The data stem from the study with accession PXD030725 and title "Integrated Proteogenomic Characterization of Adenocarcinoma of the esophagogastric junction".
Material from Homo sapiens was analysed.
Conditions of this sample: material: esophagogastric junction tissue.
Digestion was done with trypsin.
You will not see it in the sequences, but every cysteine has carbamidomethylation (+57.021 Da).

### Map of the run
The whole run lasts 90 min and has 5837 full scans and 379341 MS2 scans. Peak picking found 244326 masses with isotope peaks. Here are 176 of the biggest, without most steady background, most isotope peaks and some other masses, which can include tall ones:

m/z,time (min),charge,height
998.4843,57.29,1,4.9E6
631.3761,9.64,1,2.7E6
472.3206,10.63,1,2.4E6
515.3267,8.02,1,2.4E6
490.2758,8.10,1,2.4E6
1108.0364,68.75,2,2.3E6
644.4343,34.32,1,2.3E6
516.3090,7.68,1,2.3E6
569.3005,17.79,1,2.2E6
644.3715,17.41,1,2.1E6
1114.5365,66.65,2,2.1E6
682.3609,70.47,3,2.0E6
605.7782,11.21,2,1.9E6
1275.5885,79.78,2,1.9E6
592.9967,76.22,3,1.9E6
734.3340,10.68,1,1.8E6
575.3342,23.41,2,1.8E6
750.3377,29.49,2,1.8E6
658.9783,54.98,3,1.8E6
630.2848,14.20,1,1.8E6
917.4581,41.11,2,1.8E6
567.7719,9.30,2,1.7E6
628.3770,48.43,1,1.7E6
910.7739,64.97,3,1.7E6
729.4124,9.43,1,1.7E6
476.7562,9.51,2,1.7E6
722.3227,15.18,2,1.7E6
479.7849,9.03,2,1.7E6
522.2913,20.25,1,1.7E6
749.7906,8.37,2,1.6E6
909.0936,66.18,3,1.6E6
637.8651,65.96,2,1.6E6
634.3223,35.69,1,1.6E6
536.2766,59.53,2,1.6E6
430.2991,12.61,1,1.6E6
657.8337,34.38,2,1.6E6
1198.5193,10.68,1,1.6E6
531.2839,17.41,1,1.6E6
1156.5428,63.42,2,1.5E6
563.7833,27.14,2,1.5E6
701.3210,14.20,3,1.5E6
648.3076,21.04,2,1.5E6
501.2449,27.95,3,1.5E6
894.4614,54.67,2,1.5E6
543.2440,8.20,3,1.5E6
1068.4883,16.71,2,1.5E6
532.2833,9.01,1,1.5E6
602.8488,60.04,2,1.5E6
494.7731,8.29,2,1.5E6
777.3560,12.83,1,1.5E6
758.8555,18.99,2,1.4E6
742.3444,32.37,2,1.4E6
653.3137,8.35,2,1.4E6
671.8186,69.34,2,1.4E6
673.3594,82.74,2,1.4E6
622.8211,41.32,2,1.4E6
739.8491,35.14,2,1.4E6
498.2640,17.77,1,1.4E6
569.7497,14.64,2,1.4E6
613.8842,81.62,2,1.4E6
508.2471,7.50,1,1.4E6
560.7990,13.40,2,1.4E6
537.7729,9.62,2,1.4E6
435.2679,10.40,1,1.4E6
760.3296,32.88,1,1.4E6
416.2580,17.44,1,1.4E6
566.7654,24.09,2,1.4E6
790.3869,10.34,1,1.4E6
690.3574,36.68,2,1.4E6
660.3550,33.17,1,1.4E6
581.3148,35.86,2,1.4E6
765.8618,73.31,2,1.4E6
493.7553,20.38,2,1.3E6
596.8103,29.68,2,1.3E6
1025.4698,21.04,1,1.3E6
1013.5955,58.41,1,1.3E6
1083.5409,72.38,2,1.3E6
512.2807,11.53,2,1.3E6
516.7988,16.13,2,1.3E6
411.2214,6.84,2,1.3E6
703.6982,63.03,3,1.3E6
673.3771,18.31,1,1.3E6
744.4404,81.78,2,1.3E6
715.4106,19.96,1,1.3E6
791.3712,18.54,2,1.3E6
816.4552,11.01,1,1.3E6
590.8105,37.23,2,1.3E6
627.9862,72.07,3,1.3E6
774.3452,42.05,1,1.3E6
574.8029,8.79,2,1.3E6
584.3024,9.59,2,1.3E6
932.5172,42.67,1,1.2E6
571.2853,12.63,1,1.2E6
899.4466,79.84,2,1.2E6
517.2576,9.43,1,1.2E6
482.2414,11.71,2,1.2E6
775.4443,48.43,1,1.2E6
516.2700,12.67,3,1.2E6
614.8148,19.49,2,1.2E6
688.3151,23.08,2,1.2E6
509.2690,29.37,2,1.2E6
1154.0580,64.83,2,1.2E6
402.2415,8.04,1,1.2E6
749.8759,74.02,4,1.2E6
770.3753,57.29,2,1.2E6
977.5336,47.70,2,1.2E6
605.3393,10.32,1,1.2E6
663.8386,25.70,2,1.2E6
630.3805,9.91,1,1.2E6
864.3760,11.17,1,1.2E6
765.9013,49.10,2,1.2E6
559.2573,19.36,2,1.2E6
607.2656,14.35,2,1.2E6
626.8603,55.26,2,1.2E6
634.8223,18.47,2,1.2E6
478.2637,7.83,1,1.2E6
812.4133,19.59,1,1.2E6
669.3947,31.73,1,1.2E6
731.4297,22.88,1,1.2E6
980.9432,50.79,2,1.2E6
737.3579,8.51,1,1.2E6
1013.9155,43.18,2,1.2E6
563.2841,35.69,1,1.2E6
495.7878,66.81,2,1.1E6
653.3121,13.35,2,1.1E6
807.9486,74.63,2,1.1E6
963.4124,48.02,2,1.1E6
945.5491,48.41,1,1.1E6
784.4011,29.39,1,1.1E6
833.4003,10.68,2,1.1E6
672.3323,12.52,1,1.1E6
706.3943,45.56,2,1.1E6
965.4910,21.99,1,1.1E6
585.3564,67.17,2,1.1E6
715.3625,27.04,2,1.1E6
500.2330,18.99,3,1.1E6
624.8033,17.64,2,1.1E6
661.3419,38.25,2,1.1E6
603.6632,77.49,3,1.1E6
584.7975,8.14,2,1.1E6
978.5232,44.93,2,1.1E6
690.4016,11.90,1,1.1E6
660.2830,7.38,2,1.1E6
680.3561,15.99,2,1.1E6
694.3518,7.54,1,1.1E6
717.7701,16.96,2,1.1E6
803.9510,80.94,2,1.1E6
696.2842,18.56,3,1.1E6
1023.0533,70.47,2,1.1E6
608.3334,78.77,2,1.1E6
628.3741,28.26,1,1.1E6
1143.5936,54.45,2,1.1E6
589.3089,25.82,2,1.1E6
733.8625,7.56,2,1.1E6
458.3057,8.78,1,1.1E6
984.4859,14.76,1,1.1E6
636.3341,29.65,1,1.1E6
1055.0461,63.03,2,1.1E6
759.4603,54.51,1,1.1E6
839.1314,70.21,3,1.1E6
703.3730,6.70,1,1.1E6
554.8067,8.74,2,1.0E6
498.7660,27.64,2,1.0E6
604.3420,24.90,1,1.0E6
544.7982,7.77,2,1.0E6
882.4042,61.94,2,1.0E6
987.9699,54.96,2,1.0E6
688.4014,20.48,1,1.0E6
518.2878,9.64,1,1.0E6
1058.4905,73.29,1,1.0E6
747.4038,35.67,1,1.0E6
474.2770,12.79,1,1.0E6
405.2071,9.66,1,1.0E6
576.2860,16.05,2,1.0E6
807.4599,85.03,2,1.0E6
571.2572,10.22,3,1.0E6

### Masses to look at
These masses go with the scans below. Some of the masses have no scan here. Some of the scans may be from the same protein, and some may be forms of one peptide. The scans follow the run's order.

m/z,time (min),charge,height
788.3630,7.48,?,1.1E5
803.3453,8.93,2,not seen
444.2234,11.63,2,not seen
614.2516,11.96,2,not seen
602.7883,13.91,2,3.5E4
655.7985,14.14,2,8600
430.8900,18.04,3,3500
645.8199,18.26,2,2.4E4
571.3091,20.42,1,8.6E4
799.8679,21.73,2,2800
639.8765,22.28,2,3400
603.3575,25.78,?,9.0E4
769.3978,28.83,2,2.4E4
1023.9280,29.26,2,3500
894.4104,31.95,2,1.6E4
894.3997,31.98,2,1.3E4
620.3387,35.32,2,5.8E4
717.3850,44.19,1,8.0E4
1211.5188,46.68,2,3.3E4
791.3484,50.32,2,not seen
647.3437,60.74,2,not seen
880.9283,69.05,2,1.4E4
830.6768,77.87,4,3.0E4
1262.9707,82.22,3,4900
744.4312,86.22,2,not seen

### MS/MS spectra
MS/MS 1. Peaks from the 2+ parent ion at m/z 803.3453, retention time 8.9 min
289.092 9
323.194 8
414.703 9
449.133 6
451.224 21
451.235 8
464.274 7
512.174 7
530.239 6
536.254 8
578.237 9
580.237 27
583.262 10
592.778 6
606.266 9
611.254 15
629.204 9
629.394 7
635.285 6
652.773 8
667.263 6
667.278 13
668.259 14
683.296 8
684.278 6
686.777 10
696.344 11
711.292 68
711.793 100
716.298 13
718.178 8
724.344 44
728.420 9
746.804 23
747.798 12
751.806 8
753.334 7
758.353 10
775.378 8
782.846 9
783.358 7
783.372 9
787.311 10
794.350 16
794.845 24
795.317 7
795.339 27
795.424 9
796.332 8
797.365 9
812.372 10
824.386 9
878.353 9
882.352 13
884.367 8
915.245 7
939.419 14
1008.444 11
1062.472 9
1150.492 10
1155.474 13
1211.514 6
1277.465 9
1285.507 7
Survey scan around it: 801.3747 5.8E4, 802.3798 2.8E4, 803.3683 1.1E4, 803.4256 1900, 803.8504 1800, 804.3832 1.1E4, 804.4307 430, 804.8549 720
Best hit: LAHECLSQSCDSAK - 99%
Fragment annotation:
m/z 451.235: b4
m/z 578.237: y10²⁺
m/z 580.237: y5
m/z 583.262: a5
m/z 611.254: b5
m/z 667.278: y6
m/z 696.344: a6
m/z 711.292: y12²⁺
m/z 711.793: y12²⁺ 13C
m/z 724.344: b6
m/z 746.804: y13²⁺
m/z 794.350: precursor-H2O²⁺
m/z 794.845: precursor-NH3²⁺
m/z 795.339: y7
m/z 882.352: y8
m/z 939.419: b8
m/z 1008.444: b9-H2O
m/z 1155.474: y10

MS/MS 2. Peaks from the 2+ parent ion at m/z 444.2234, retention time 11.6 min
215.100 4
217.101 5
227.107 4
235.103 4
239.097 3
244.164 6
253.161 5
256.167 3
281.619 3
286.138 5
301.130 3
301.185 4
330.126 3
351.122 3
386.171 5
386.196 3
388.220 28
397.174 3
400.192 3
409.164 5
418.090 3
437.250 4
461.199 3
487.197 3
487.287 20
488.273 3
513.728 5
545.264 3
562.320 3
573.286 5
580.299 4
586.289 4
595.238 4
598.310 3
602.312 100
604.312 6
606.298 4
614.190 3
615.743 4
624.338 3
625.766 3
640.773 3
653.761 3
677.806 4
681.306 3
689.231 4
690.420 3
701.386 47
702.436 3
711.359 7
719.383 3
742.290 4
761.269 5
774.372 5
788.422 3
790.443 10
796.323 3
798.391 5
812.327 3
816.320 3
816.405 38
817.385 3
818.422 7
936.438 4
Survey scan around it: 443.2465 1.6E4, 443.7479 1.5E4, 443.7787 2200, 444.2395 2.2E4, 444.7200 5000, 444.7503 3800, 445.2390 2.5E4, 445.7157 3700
Best hit: ADVDVSGPK - 99%
Fragment annotation:
m/z 215.100: DV internal
m/z 244.164: y2
m/z 286.138: b3
m/z 301.185: y3
m/z 330.126: DVD internal
m/z 388.220: y4
m/z 400.192: y8-NH3²⁺
m/z 487.287: y5
m/z 602.312: y6
m/z 701.386: y7
m/z 798.391: y8-H2O
m/z 816.405: y8

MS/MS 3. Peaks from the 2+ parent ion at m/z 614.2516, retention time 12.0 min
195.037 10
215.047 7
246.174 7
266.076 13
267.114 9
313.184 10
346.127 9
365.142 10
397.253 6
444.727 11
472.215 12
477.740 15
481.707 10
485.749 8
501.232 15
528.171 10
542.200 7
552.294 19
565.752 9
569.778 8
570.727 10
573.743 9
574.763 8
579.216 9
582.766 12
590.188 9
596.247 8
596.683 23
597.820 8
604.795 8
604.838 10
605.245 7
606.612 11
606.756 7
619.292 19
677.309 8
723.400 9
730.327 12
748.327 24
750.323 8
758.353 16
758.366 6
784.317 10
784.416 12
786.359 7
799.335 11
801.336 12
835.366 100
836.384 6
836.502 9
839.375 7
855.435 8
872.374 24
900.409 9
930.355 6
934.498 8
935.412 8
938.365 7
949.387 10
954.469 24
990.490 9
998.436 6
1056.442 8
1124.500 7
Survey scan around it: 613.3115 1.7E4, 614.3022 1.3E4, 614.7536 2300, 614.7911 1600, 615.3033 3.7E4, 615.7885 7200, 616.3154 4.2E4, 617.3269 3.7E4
Best hit: DGGYSEEEDVK - 90%
Fragment annotation:
m/z 346.127: SEE internal
m/z 605.245: precursor-H2O²⁺
m/z 619.292: y5
m/z 730.327: y6-H2O
m/z 748.327: y6
m/z 835.366: y7
m/z 998.436: y8

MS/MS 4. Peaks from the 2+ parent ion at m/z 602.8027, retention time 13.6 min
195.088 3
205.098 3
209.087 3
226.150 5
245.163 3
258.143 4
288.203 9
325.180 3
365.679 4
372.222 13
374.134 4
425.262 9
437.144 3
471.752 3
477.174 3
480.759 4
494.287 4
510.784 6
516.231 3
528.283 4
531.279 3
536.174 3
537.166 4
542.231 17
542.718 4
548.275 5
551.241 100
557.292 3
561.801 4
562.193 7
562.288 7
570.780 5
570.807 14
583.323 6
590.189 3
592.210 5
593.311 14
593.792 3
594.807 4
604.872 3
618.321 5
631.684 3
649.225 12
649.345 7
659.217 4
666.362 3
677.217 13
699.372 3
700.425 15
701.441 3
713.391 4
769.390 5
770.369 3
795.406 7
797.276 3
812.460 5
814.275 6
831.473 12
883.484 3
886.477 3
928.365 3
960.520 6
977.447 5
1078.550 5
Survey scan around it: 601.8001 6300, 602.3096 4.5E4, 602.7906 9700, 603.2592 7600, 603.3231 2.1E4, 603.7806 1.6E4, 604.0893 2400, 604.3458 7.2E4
Best hit: M[+15.9949]PEMSIKPQK - 99%
Fragment annotation:
m/z 258.143: y2-NH3
m/z 372.222: y3
m/z 374.134: b3
m/z 471.752: y8-H2O²⁺
m/z 480.759: y8²⁺
m/z 570.807: precursor-CH4SO²⁺
m/z 592.210: b5
m/z 593.792: precursor-H2O²⁺
m/z 700.425: y6
m/z 769.390: b7-CH4SO
m/z 831.473: y7
m/z 960.520: y8

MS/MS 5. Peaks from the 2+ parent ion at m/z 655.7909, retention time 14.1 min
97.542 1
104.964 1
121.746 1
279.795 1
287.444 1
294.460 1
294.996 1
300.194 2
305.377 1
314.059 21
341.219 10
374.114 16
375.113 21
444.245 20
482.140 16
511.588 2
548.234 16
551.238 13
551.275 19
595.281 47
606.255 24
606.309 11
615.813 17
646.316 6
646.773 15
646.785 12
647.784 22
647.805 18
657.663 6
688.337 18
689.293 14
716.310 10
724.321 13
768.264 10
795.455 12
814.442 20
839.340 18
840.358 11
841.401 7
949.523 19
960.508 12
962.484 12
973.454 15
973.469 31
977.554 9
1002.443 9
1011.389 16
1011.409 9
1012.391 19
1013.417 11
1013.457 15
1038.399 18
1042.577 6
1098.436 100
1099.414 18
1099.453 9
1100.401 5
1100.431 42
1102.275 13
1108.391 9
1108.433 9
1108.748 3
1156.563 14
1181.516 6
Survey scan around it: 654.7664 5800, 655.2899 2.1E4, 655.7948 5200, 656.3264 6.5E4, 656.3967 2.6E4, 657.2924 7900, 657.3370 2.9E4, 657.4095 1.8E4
Best hit: VLSGDDEEYQR - 98%
Fragment annotation:
m/z 300.194: b3
m/z 375.113: SGDD internal
m/z 595.281: y4
m/z 606.255: y10²⁺
m/z 646.785: precursor-H2O²⁺
m/z 716.310: b7
m/z 724.321: y5
m/z 839.340: y6
m/z 1011.409: y8
m/z 1098.436: y9

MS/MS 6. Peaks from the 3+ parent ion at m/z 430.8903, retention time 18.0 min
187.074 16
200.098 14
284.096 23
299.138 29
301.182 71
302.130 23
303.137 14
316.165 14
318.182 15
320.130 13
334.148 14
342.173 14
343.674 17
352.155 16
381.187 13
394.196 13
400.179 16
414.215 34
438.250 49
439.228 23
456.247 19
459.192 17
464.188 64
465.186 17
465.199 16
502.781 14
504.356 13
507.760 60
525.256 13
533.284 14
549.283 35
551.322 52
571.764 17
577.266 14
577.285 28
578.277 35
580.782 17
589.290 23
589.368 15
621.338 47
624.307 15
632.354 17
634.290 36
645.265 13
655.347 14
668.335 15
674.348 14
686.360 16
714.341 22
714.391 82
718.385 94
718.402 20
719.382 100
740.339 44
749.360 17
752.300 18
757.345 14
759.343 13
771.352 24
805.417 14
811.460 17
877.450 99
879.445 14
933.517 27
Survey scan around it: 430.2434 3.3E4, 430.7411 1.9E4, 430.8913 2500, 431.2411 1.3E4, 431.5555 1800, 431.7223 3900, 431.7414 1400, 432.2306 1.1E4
Best hit: IYHYYIHGPK - 99%
Fragment annotation:
m/z 301.182: y3
m/z 414.215: b3
m/z 438.250: y4
m/z 439.228: y7²⁺
m/z 464.188: YHY internal
m/z 507.760: y8²⁺
m/z 549.283: a4
m/z 551.322: y5
m/z 577.285: b4
m/z 580.782: y9-NH3²⁺
m/z 589.290: y9²⁺
m/z 714.391: y6
m/z 740.339: b5
m/z 877.450: y7

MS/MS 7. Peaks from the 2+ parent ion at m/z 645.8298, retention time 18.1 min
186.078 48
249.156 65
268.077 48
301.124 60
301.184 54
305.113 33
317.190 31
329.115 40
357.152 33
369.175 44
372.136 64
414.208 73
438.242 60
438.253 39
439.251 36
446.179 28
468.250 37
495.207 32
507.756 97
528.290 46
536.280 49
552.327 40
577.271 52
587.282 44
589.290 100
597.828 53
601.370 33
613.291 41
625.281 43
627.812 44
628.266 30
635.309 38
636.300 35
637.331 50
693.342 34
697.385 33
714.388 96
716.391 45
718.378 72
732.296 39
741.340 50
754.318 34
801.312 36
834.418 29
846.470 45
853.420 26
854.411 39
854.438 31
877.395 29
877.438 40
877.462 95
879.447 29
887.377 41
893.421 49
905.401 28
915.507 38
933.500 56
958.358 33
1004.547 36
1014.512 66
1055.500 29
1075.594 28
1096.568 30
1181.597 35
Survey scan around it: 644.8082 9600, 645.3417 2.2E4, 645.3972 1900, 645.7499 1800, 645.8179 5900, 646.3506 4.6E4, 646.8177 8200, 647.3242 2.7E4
The same neutral mass as scan 6, in a different charge state and at about the same time. Recurring here: that scan's b3, b4, y3, y4, y6, y7, y8²⁺ and y9²⁺.
Best hit: IYHYYIHGPK - 99%
Fragment annotation:
m/z 249.156: a2
m/z 301.184: y3
m/z 414.208: b3
m/z 438.242: y4
m/z 507.756: y8²⁺
m/z 577.271: b4
m/z 589.290: y9²⁺
m/z 714.388: y6
m/z 853.420: b6
m/z 877.462: y7
m/z 1014.512: y8

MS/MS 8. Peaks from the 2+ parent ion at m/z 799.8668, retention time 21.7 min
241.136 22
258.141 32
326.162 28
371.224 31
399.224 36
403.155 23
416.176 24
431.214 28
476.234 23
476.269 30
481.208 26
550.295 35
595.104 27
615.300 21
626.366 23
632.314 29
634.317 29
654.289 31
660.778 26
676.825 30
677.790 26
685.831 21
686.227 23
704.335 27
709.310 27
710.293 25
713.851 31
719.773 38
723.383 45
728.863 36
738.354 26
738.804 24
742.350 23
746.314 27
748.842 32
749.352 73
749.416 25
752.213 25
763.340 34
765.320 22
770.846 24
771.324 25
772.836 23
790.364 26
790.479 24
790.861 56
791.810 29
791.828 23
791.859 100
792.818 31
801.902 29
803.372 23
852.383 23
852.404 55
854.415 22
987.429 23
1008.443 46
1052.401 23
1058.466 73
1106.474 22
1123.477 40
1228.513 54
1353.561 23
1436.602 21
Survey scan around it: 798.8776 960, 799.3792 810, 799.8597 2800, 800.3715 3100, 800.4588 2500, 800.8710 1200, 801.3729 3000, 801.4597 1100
Best hit: KEITCDNFDETVK - 99%
Fragment annotation:
m/z 258.141: b2
m/z 371.224: b3
m/z 476.269: y4
m/z 632.314: b5
m/z 738.354: y6
m/z 790.861: precursor-H2O²⁺
m/z 852.404: y7
m/z 1008.443: b8
m/z 1123.477: b9
m/z 1228.513: y10
m/z 1353.561: b11

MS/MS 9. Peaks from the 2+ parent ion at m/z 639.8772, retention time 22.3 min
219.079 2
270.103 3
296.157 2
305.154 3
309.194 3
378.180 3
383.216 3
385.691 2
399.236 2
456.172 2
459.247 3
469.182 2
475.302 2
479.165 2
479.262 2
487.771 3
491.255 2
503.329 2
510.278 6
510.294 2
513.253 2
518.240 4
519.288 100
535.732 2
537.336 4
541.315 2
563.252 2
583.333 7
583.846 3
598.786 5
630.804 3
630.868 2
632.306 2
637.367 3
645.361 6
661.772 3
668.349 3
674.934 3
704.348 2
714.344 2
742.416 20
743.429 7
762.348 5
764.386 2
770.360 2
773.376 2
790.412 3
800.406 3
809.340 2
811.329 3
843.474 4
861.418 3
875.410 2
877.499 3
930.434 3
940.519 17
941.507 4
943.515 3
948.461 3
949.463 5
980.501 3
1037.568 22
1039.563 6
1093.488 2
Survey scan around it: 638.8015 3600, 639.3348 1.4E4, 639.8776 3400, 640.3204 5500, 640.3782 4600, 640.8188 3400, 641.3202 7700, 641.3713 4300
Best hit: IKPPTPAVSNVR - 95%
Fragment annotation:
m/z 296.157: PPT internal
m/z 510.278: y10-H2O²⁺
m/z 519.288: y10²⁺
m/z 537.336: b5
m/z 583.333: y11²⁺
m/z 630.868: precursor-H2O²⁺
m/z 645.361: y6
m/z 742.416: y7
m/z 843.474: y8
m/z 940.519: y9
m/z 1037.568: y10

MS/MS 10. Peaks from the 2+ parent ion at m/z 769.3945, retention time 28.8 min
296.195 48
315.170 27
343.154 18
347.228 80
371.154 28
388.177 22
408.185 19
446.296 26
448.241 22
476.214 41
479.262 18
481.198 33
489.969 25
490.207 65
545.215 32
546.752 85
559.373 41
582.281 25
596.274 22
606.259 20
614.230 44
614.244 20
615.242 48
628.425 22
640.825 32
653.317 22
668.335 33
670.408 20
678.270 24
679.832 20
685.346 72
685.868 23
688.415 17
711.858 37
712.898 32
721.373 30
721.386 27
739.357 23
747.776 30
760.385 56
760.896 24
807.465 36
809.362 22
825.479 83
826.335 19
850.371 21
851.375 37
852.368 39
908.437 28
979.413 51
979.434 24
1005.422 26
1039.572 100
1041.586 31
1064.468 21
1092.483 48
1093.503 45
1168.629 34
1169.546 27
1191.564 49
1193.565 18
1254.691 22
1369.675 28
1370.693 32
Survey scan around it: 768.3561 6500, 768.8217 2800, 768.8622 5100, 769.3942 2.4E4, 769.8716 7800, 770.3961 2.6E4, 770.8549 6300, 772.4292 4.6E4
Best hit: PADSQDVHELVLSK - 99%
Fragment annotation:
m/z 347.228: y3
m/z 371.154: b4
m/z 446.296: y4
m/z 479.262: VHEL internal
m/z 481.198: b5-H2O
m/z 490.207: b9²⁺
m/z 546.752: b10²⁺
m/z 559.373: y5
m/z 596.274: b11²⁺
m/z 614.244: b6
m/z 670.408: y6-H2O
m/z 685.346: y12²⁺
m/z 688.415: y6
m/z 711.858: y13-H2O²⁺
m/z 760.385: precursor-H2O²⁺
m/z 760.896: precursor-NH3²⁺
m/z 807.465: y7-H2O
m/z 825.479: y7
m/z 850.371: b8
m/z 979.413: b9
m/z 1039.572: y9
m/z 1092.483: b10
m/z 1191.564: b11
m/z 1254.691: y11
m/z 1369.675: y12

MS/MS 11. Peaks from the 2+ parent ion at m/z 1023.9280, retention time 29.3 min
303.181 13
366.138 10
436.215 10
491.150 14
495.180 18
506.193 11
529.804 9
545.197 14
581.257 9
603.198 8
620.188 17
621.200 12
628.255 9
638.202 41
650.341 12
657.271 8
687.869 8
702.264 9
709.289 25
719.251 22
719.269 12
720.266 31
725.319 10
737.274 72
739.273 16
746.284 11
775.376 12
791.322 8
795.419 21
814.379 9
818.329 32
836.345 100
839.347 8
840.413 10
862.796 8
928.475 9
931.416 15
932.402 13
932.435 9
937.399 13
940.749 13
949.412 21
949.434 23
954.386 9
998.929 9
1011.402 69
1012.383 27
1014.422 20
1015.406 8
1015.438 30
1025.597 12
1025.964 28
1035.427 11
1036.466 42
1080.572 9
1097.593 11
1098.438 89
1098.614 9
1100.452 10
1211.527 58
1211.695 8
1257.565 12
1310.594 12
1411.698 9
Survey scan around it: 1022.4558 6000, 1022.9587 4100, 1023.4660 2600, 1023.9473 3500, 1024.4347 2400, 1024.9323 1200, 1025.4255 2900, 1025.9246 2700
Relative to scan 5, this peptide measures about 736.27 Da heavier. Recurring here: scan 5's y6, y8 and y9. Shifted by that mass: scan 5's b3 to 1036.466 (b10 here).
Best hit: SSCSSEVVLSGDDEEYQR - 90%
Fragment annotation:
m/z 303.181: y2
m/z 491.150: b5-H2O
m/z 620.188: b6-H2O
m/z 638.202: b6
m/z 709.289: a7
m/z 719.269: b7-H2O
m/z 737.274: b7
m/z 818.329: b8-H2O
m/z 836.345: b8
m/z 839.347: y6
m/z 931.416: b9-H2O
m/z 949.434: b9
m/z 954.386: y7
m/z 1011.402: y8
m/z 1015.406: precursor-NH3²⁺
m/z 1036.466: b10
m/z 1098.438: y9
m/z 1211.527: y10
m/z 1310.594: y11

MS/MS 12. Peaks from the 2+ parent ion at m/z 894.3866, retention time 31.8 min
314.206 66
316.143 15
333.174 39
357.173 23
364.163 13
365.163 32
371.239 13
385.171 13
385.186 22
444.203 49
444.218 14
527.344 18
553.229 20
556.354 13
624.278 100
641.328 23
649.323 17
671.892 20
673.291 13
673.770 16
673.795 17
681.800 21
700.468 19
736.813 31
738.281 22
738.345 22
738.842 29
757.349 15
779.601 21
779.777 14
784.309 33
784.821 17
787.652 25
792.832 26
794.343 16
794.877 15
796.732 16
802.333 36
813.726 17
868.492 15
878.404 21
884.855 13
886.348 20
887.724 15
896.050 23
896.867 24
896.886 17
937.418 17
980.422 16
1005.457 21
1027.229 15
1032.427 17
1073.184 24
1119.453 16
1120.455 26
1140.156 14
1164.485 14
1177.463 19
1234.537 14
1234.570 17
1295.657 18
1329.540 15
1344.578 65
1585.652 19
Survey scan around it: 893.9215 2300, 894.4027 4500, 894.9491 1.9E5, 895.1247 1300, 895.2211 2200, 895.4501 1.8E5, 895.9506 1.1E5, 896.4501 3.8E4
Best hit: SVEQPQSFTCPYCGK - 99%
Fragment annotation:
m/z 357.173: VEQ internal
m/z 364.163: y3
m/z 444.203: b4
m/z 624.278: y5
m/z 736.813: y12²⁺
m/z 738.345: b7-H2O
m/z 784.309: y6
m/z 792.832: y13-NH3²⁺
m/z 1032.427: y8
m/z 1119.453: y9
m/z 1164.485: b10
m/z 1344.578: y11

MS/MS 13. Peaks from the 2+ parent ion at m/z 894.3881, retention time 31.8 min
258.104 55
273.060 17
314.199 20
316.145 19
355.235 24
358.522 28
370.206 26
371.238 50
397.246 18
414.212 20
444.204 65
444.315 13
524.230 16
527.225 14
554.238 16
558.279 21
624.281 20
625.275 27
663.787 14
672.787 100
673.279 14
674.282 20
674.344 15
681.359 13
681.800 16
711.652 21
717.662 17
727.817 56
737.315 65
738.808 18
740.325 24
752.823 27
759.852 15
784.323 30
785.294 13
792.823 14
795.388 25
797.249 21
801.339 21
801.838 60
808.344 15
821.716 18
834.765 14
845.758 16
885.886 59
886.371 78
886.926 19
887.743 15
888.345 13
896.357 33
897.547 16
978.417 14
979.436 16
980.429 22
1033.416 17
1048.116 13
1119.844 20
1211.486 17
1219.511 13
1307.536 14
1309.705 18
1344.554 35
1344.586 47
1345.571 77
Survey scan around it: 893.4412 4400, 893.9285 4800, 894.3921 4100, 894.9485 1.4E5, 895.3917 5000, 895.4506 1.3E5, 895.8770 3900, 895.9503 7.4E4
Same precursor as scan 12 and at about the same time. The peaks in common include that scan's b4, y5, y6 and y11.
Best hit: SVEQPQSFTCPYCGK - 55%
Fragment annotation:
m/z 316.145: b3
m/z 444.204: b4
m/z 524.230: b5-NH3
m/z 527.225: y4
m/z 624.281: y5
m/z 663.787: y11-H2O²⁺
m/z 672.787: y11²⁺
m/z 727.817: y12-H2O²⁺
m/z 784.323: y6
m/z 792.823: y13-NH3²⁺
m/z 801.339: y13²⁺
m/z 885.886: precursor-NH3²⁺
m/z 1344.586: y11

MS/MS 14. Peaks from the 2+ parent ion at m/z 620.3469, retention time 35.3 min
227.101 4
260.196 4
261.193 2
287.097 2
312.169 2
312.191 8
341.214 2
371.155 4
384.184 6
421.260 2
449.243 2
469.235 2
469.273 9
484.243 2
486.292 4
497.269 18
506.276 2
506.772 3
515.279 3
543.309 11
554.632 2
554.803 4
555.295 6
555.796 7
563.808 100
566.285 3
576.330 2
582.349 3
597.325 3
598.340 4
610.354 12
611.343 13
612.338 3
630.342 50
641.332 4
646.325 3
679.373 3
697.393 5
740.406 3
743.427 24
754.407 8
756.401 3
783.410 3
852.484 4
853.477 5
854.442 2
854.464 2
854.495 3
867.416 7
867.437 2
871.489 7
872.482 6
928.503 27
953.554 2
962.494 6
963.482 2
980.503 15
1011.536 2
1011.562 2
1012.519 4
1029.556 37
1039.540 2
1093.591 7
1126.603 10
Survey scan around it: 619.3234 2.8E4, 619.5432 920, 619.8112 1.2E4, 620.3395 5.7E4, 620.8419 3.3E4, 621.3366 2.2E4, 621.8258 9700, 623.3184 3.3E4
Best hit: LPTGQISGPEIK - 99%
Fragment annotation:
m/z 227.101: PE internal
m/z 260.196: y2
m/z 312.191: b3
m/z 371.155: SGPE internal
m/z 384.184: PTGQ internal
m/z 469.273: a5
m/z 486.292: y4
m/z 497.269: b5
m/z 506.276: y10-H2O²⁺
m/z 506.772: y10-NH3²⁺
m/z 515.279: y10²⁺
m/z 543.309: y5
m/z 554.803: y11-H2O²⁺
m/z 555.295: y11-NH3²⁺
m/z 555.796: y11-NH3²⁺ 13C
m/z 563.808: y11²⁺
m/z 610.354: b6
m/z 611.343: precursor-H2O²⁺
m/z 612.338: y6-H2O
m/z 630.342: y6
m/z 679.373: b7-H2O
m/z 697.393: b7
m/z 743.427: y7
m/z 754.407: b8
m/z 853.477: y8-H2O
m/z 854.464: y8-NH3
m/z 871.489: y8
m/z 928.503: y9
m/z 962.494: b10-H2O
m/z 963.482: b10-NH3
m/z 980.503: b10
m/z 1011.536: y10-H2O
m/z 1012.519: y10-NH3
m/z 1029.556: y10
m/z 1093.591: b11
m/z 1126.603: y11

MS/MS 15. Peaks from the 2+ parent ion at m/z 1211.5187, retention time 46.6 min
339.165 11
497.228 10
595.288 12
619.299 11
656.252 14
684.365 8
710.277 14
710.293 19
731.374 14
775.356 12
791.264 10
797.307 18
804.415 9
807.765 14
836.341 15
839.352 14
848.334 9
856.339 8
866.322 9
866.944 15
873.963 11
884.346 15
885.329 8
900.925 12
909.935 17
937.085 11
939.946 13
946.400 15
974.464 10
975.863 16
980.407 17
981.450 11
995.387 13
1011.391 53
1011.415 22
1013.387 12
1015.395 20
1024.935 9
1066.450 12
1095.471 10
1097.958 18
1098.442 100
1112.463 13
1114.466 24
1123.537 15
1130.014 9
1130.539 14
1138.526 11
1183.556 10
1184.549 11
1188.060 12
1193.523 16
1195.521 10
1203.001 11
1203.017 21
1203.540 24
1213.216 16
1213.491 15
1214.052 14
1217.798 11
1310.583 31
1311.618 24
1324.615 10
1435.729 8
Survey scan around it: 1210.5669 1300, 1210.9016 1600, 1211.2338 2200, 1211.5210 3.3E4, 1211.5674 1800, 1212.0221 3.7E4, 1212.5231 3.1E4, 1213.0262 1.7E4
Relative to scan 11, the neutral mass is about 375.18 Da heavier. Shared peaks include that scan's y6, y8, y9 and y11. Shifted by that mass: that scan's b6 to 1013.387 (b9 here), b7 to 1112.463 (b10 here), b9 to 1324.615 (b12 here).
Best hit: EVFSSCSSEVVLSGDDEEYQR - 99%
Fragment annotation:
m/z 595.288: y4
m/z 710.277: b6
m/z 797.307: b7
m/z 839.352: y6
m/z 866.322: b8-H2O
m/z 884.346: b8
m/z 980.407: y17²⁺
m/z 995.387: b9-H2O
m/z 1011.391: y8
m/z 1013.387: b9
m/z 1098.442: y9
m/z 1112.463: b10
m/z 1193.523: b11-H2O
m/z 1203.001: precursor-NH3²⁺
m/z 1310.583: y11
m/z 1324.615: b12

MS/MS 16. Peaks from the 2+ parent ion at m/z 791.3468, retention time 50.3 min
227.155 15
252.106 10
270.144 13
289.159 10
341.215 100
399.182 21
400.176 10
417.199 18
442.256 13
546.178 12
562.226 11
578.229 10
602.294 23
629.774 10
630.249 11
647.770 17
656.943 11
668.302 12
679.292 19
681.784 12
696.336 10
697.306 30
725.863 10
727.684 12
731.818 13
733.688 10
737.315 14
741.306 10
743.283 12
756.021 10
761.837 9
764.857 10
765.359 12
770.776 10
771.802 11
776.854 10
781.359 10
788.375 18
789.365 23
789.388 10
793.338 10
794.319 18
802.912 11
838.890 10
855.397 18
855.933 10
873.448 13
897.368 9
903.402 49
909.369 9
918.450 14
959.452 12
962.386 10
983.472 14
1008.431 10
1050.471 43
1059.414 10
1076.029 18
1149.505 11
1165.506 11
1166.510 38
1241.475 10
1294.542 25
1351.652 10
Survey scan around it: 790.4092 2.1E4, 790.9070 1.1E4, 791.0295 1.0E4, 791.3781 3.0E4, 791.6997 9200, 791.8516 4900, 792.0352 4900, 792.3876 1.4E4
Best hit: TSVEDFDWCTPPK - 99%
Fragment annotation:
m/z 270.144: b3-H2O
m/z 341.215: y3
m/z 399.182: b4-H2O
m/z 417.199: b4
m/z 602.294: y5
m/z 647.770: y10²⁺
m/z 679.292: b6
m/z 697.306: y11²⁺
m/z 731.818: y12-H2O²⁺
m/z 788.375: y6
m/z 794.319: b7
m/z 903.402: y7
m/z 962.386: b8-H2O
m/z 1050.471: y8
m/z 1165.506: y9
m/z 1241.475: b10
m/z 1294.542: y10

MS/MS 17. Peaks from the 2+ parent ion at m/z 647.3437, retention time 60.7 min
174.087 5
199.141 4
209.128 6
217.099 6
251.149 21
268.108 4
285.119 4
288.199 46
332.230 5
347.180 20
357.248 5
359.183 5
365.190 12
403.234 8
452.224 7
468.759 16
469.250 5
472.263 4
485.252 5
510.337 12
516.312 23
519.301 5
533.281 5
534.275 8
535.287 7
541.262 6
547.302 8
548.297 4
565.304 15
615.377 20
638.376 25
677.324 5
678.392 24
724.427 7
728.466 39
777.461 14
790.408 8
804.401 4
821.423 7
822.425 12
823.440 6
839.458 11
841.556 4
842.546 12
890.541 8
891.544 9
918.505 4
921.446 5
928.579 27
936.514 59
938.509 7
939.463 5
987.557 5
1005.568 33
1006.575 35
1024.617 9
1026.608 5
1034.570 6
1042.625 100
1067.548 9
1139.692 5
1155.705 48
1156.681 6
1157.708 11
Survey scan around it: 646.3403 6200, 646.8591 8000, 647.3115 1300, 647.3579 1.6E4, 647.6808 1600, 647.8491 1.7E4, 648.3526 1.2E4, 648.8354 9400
Best hit: [+26.0157]-ISMPDVDLHLK - 85%
Fragment annotation:
m/z 199.141: a2
m/z 209.128: b2-H2O
m/z 468.759: y8²⁺
m/z 510.337: y4
m/z 534.275: y9²⁺
m/z 724.427: y6
m/z 822.425: y7-NH3
m/z 839.458: y7
m/z 918.505: y8-H2O
m/z 936.514: y8
m/z 1067.548: y9

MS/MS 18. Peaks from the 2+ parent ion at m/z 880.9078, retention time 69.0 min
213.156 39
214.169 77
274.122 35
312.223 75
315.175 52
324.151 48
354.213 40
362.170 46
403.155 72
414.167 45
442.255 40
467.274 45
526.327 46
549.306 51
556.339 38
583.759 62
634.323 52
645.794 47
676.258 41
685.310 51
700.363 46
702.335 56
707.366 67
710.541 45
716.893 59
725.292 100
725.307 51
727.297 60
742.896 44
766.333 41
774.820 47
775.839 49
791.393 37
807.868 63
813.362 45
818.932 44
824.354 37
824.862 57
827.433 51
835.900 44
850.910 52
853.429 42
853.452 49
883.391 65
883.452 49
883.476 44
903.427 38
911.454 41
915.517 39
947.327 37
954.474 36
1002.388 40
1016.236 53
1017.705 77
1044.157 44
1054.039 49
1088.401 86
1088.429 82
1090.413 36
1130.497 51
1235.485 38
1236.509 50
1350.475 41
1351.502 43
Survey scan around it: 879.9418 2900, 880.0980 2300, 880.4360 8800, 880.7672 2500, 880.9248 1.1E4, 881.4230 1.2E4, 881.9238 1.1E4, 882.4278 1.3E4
Best hit: unknown

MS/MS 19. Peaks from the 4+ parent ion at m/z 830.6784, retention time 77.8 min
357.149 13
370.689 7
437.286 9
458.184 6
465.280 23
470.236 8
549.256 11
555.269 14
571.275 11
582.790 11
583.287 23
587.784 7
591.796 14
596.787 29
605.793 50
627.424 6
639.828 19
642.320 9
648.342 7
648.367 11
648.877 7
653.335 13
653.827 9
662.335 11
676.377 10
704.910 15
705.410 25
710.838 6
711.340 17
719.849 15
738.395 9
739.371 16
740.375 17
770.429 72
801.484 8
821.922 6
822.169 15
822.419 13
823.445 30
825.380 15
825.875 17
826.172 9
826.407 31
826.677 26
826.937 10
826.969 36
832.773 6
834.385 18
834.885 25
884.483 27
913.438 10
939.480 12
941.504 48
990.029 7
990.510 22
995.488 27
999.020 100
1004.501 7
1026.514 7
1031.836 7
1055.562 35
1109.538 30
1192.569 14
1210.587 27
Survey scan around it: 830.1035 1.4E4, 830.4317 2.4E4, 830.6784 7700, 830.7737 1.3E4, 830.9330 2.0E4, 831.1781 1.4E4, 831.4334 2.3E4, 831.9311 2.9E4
Best hit: IIM[+15.9949]RM[+15.9949]EKYSLLLESVASILQNSVSFMER - 60%
Fragment annotation:
m/z 549.256: y9²⁺
m/z 596.787: y10-H2O²⁺
m/z 605.793: y10²⁺
m/z 653.335: y11-H2O²⁺
m/z 653.827: y11-NH3²⁺
m/z 662.335: y11²⁺
m/z 826.172: precursor-H2O⁴⁺
m/z 826.407: precursor-NH3⁴⁺
m/z 826.937: b13²⁺
m/z 884.483: b23³⁺
m/z 990.029: b17-H2O²⁺
m/z 990.510: b17-NH3²⁺
m/z 999.020: b17²⁺
m/z 1031.836: y26³⁺
m/z 1055.562: b18²⁺
m/z 1192.569: y10-H2O
m/z 1210.587: y10

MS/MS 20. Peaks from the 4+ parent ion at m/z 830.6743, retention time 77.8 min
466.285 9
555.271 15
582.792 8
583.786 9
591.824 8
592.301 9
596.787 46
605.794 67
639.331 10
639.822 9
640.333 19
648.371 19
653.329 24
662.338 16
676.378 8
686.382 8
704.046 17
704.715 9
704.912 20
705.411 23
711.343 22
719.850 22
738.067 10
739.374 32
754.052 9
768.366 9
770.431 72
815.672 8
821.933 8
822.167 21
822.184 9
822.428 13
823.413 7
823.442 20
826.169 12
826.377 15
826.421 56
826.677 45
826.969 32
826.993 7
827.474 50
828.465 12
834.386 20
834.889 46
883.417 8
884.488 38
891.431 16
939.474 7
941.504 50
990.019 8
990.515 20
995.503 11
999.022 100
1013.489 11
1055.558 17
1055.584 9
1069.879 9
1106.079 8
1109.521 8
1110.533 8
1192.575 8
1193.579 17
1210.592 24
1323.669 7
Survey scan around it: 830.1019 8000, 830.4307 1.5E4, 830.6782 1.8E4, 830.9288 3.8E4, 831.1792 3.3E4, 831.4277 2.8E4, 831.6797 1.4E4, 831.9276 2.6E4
Best hit: IIM[+15.9949]RM[+15.9949]EKYSLLLESVASILQNSVSFMER - 60%
Fragment annotation:
m/z 583.786: b9-H2O²⁺
m/z 596.787: y10-H2O²⁺
m/z 605.794: y10²⁺
m/z 640.333: b10-H2O²⁺
m/z 653.329: y11-H2O²⁺
m/z 662.338: y11²⁺
m/z 704.046: b18³⁺
m/z 768.366: y6
m/z 822.428: b21³⁺
m/z 826.169: precursor-H2O⁴⁺
m/z 826.421: precursor-NH3⁴⁺
m/z 826.677: precursor-NH3⁴⁺ 13C
m/z 884.488: b23³⁺
m/z 990.019: b17-H2O²⁺
m/z 990.515: b17-NH3²⁺
m/z 999.022: b17²⁺
m/z 1055.558: b18²⁺
m/z 1192.575: y10-H2O
m/z 1193.579: y10-NH3
m/z 1210.592: y10
m/z 1323.669: y11

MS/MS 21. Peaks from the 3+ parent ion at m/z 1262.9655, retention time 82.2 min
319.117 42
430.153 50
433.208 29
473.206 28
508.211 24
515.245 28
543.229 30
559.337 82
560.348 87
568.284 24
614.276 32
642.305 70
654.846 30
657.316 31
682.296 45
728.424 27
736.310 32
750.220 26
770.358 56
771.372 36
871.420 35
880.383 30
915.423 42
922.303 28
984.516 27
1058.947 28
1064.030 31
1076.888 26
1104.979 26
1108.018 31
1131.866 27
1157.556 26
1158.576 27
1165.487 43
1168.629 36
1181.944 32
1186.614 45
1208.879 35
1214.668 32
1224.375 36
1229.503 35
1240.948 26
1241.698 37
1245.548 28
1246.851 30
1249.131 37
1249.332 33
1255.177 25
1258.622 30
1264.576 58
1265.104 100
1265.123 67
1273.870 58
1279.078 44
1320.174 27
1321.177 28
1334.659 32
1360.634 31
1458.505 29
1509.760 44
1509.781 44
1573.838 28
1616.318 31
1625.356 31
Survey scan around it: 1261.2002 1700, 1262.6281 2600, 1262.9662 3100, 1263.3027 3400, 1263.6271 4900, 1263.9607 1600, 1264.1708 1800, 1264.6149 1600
Best hit: no peptide assigned

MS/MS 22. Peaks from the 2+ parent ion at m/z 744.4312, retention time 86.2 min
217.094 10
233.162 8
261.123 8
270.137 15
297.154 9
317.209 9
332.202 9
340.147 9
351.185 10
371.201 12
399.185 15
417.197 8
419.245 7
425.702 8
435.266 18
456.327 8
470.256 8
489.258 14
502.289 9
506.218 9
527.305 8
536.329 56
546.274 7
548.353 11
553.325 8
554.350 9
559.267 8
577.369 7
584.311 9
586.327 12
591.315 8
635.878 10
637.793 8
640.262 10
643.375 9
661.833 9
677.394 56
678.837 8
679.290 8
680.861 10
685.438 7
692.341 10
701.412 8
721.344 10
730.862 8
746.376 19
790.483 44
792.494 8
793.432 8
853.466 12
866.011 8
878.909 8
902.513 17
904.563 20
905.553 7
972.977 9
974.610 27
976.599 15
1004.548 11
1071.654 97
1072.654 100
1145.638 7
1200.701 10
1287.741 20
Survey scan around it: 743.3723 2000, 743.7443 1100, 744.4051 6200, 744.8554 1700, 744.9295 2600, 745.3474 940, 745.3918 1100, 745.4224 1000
Best hit: SISEPALLEIFLR - 99%
Fragment annotation:
m/z 399.185: b4-H2O
m/z 417.197: b4
m/z 435.266: y3
m/z 536.329: y9²⁺
m/z 548.353: y4
m/z 677.394: y5
m/z 790.483: y6
m/z 793.432: b8-H2O
m/z 974.610: y8
m/z 1071.654: y9
m/z 1072.654: y9 13C
m/z 1200.701: y10
m/z 1287.741: y11

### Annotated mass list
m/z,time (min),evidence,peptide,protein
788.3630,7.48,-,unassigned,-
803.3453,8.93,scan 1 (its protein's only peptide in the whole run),LAHECLSQSCDSAK,MED29 (rests on one peptide)
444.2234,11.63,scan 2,ADVDVSGPK,AHNAK
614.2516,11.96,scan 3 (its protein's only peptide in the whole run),DGGYSEEEDVK,RIN2 (rests on one peptide)
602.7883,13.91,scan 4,M[+15.9949]PEMSIKPQK,AHNAK
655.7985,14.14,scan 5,VLSGDDEEYQR,AHNAK
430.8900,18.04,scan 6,IYHYYIHGPK,SMCHD1
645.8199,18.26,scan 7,IYHYYIHGPK,SMCHD1
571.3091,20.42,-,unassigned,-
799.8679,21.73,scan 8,KEITCDNFDETVK,SMCHD1
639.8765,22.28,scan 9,IKPPTPAVSNVR,SMCHD1
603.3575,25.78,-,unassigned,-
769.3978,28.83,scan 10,PADSQDVHELVLSK,SMCHD1
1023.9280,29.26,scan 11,SSCSSEVVLSGDDEEYQR,AHNAK
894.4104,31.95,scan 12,SVEQPQSFTCPYCGK,KCMF1
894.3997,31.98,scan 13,SVEQPQSFTCPYCGK (uncertain),"KCMF1, if the peptide is right"
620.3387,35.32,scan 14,LPTGQISGPEIK,AHNAK
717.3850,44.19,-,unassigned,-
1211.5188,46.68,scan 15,EVFSSCSSEVVLSGDDEEYQR,AHNAK
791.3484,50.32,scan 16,TSVEDFDWCTPPK,SMCHD1
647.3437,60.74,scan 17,[+26.0157]-ISMPDVDLHLK,AHNAK
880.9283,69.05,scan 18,unassigned,-
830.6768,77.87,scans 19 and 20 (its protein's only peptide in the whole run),IIM[+15.9949]RM[+15.9949]EKYSLLLESVASILQNSVSFMER (uncertain),"MRS2, if the peptide is right (rests on one peptide)"
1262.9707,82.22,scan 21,unassigned,-
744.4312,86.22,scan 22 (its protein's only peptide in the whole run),SISEPALLEIFLR,FHIP1A (rests on one peptide)

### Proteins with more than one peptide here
- Scans 2, 4, 5, 11, 14, 15 and 17: 7 peptides of Neuroblast differentiation-associated protein AHNAK (AHNAK, Q09666). These scans cover residues 103-123, 818-828, 1409-1417, 1441-1450 and 5513-5524 of its 5890 residues.
- Scans 6, 7, 8, 9, 10 and 16: 5 peptides of Structural maintenance of chromosomes flexible hinge domain-containing protein 1 (SMCHD1, A6NHR9). These scans cover residues 80-92, 256-269, 349-358, 484-496 and 1495-1506 of its 2005 residues.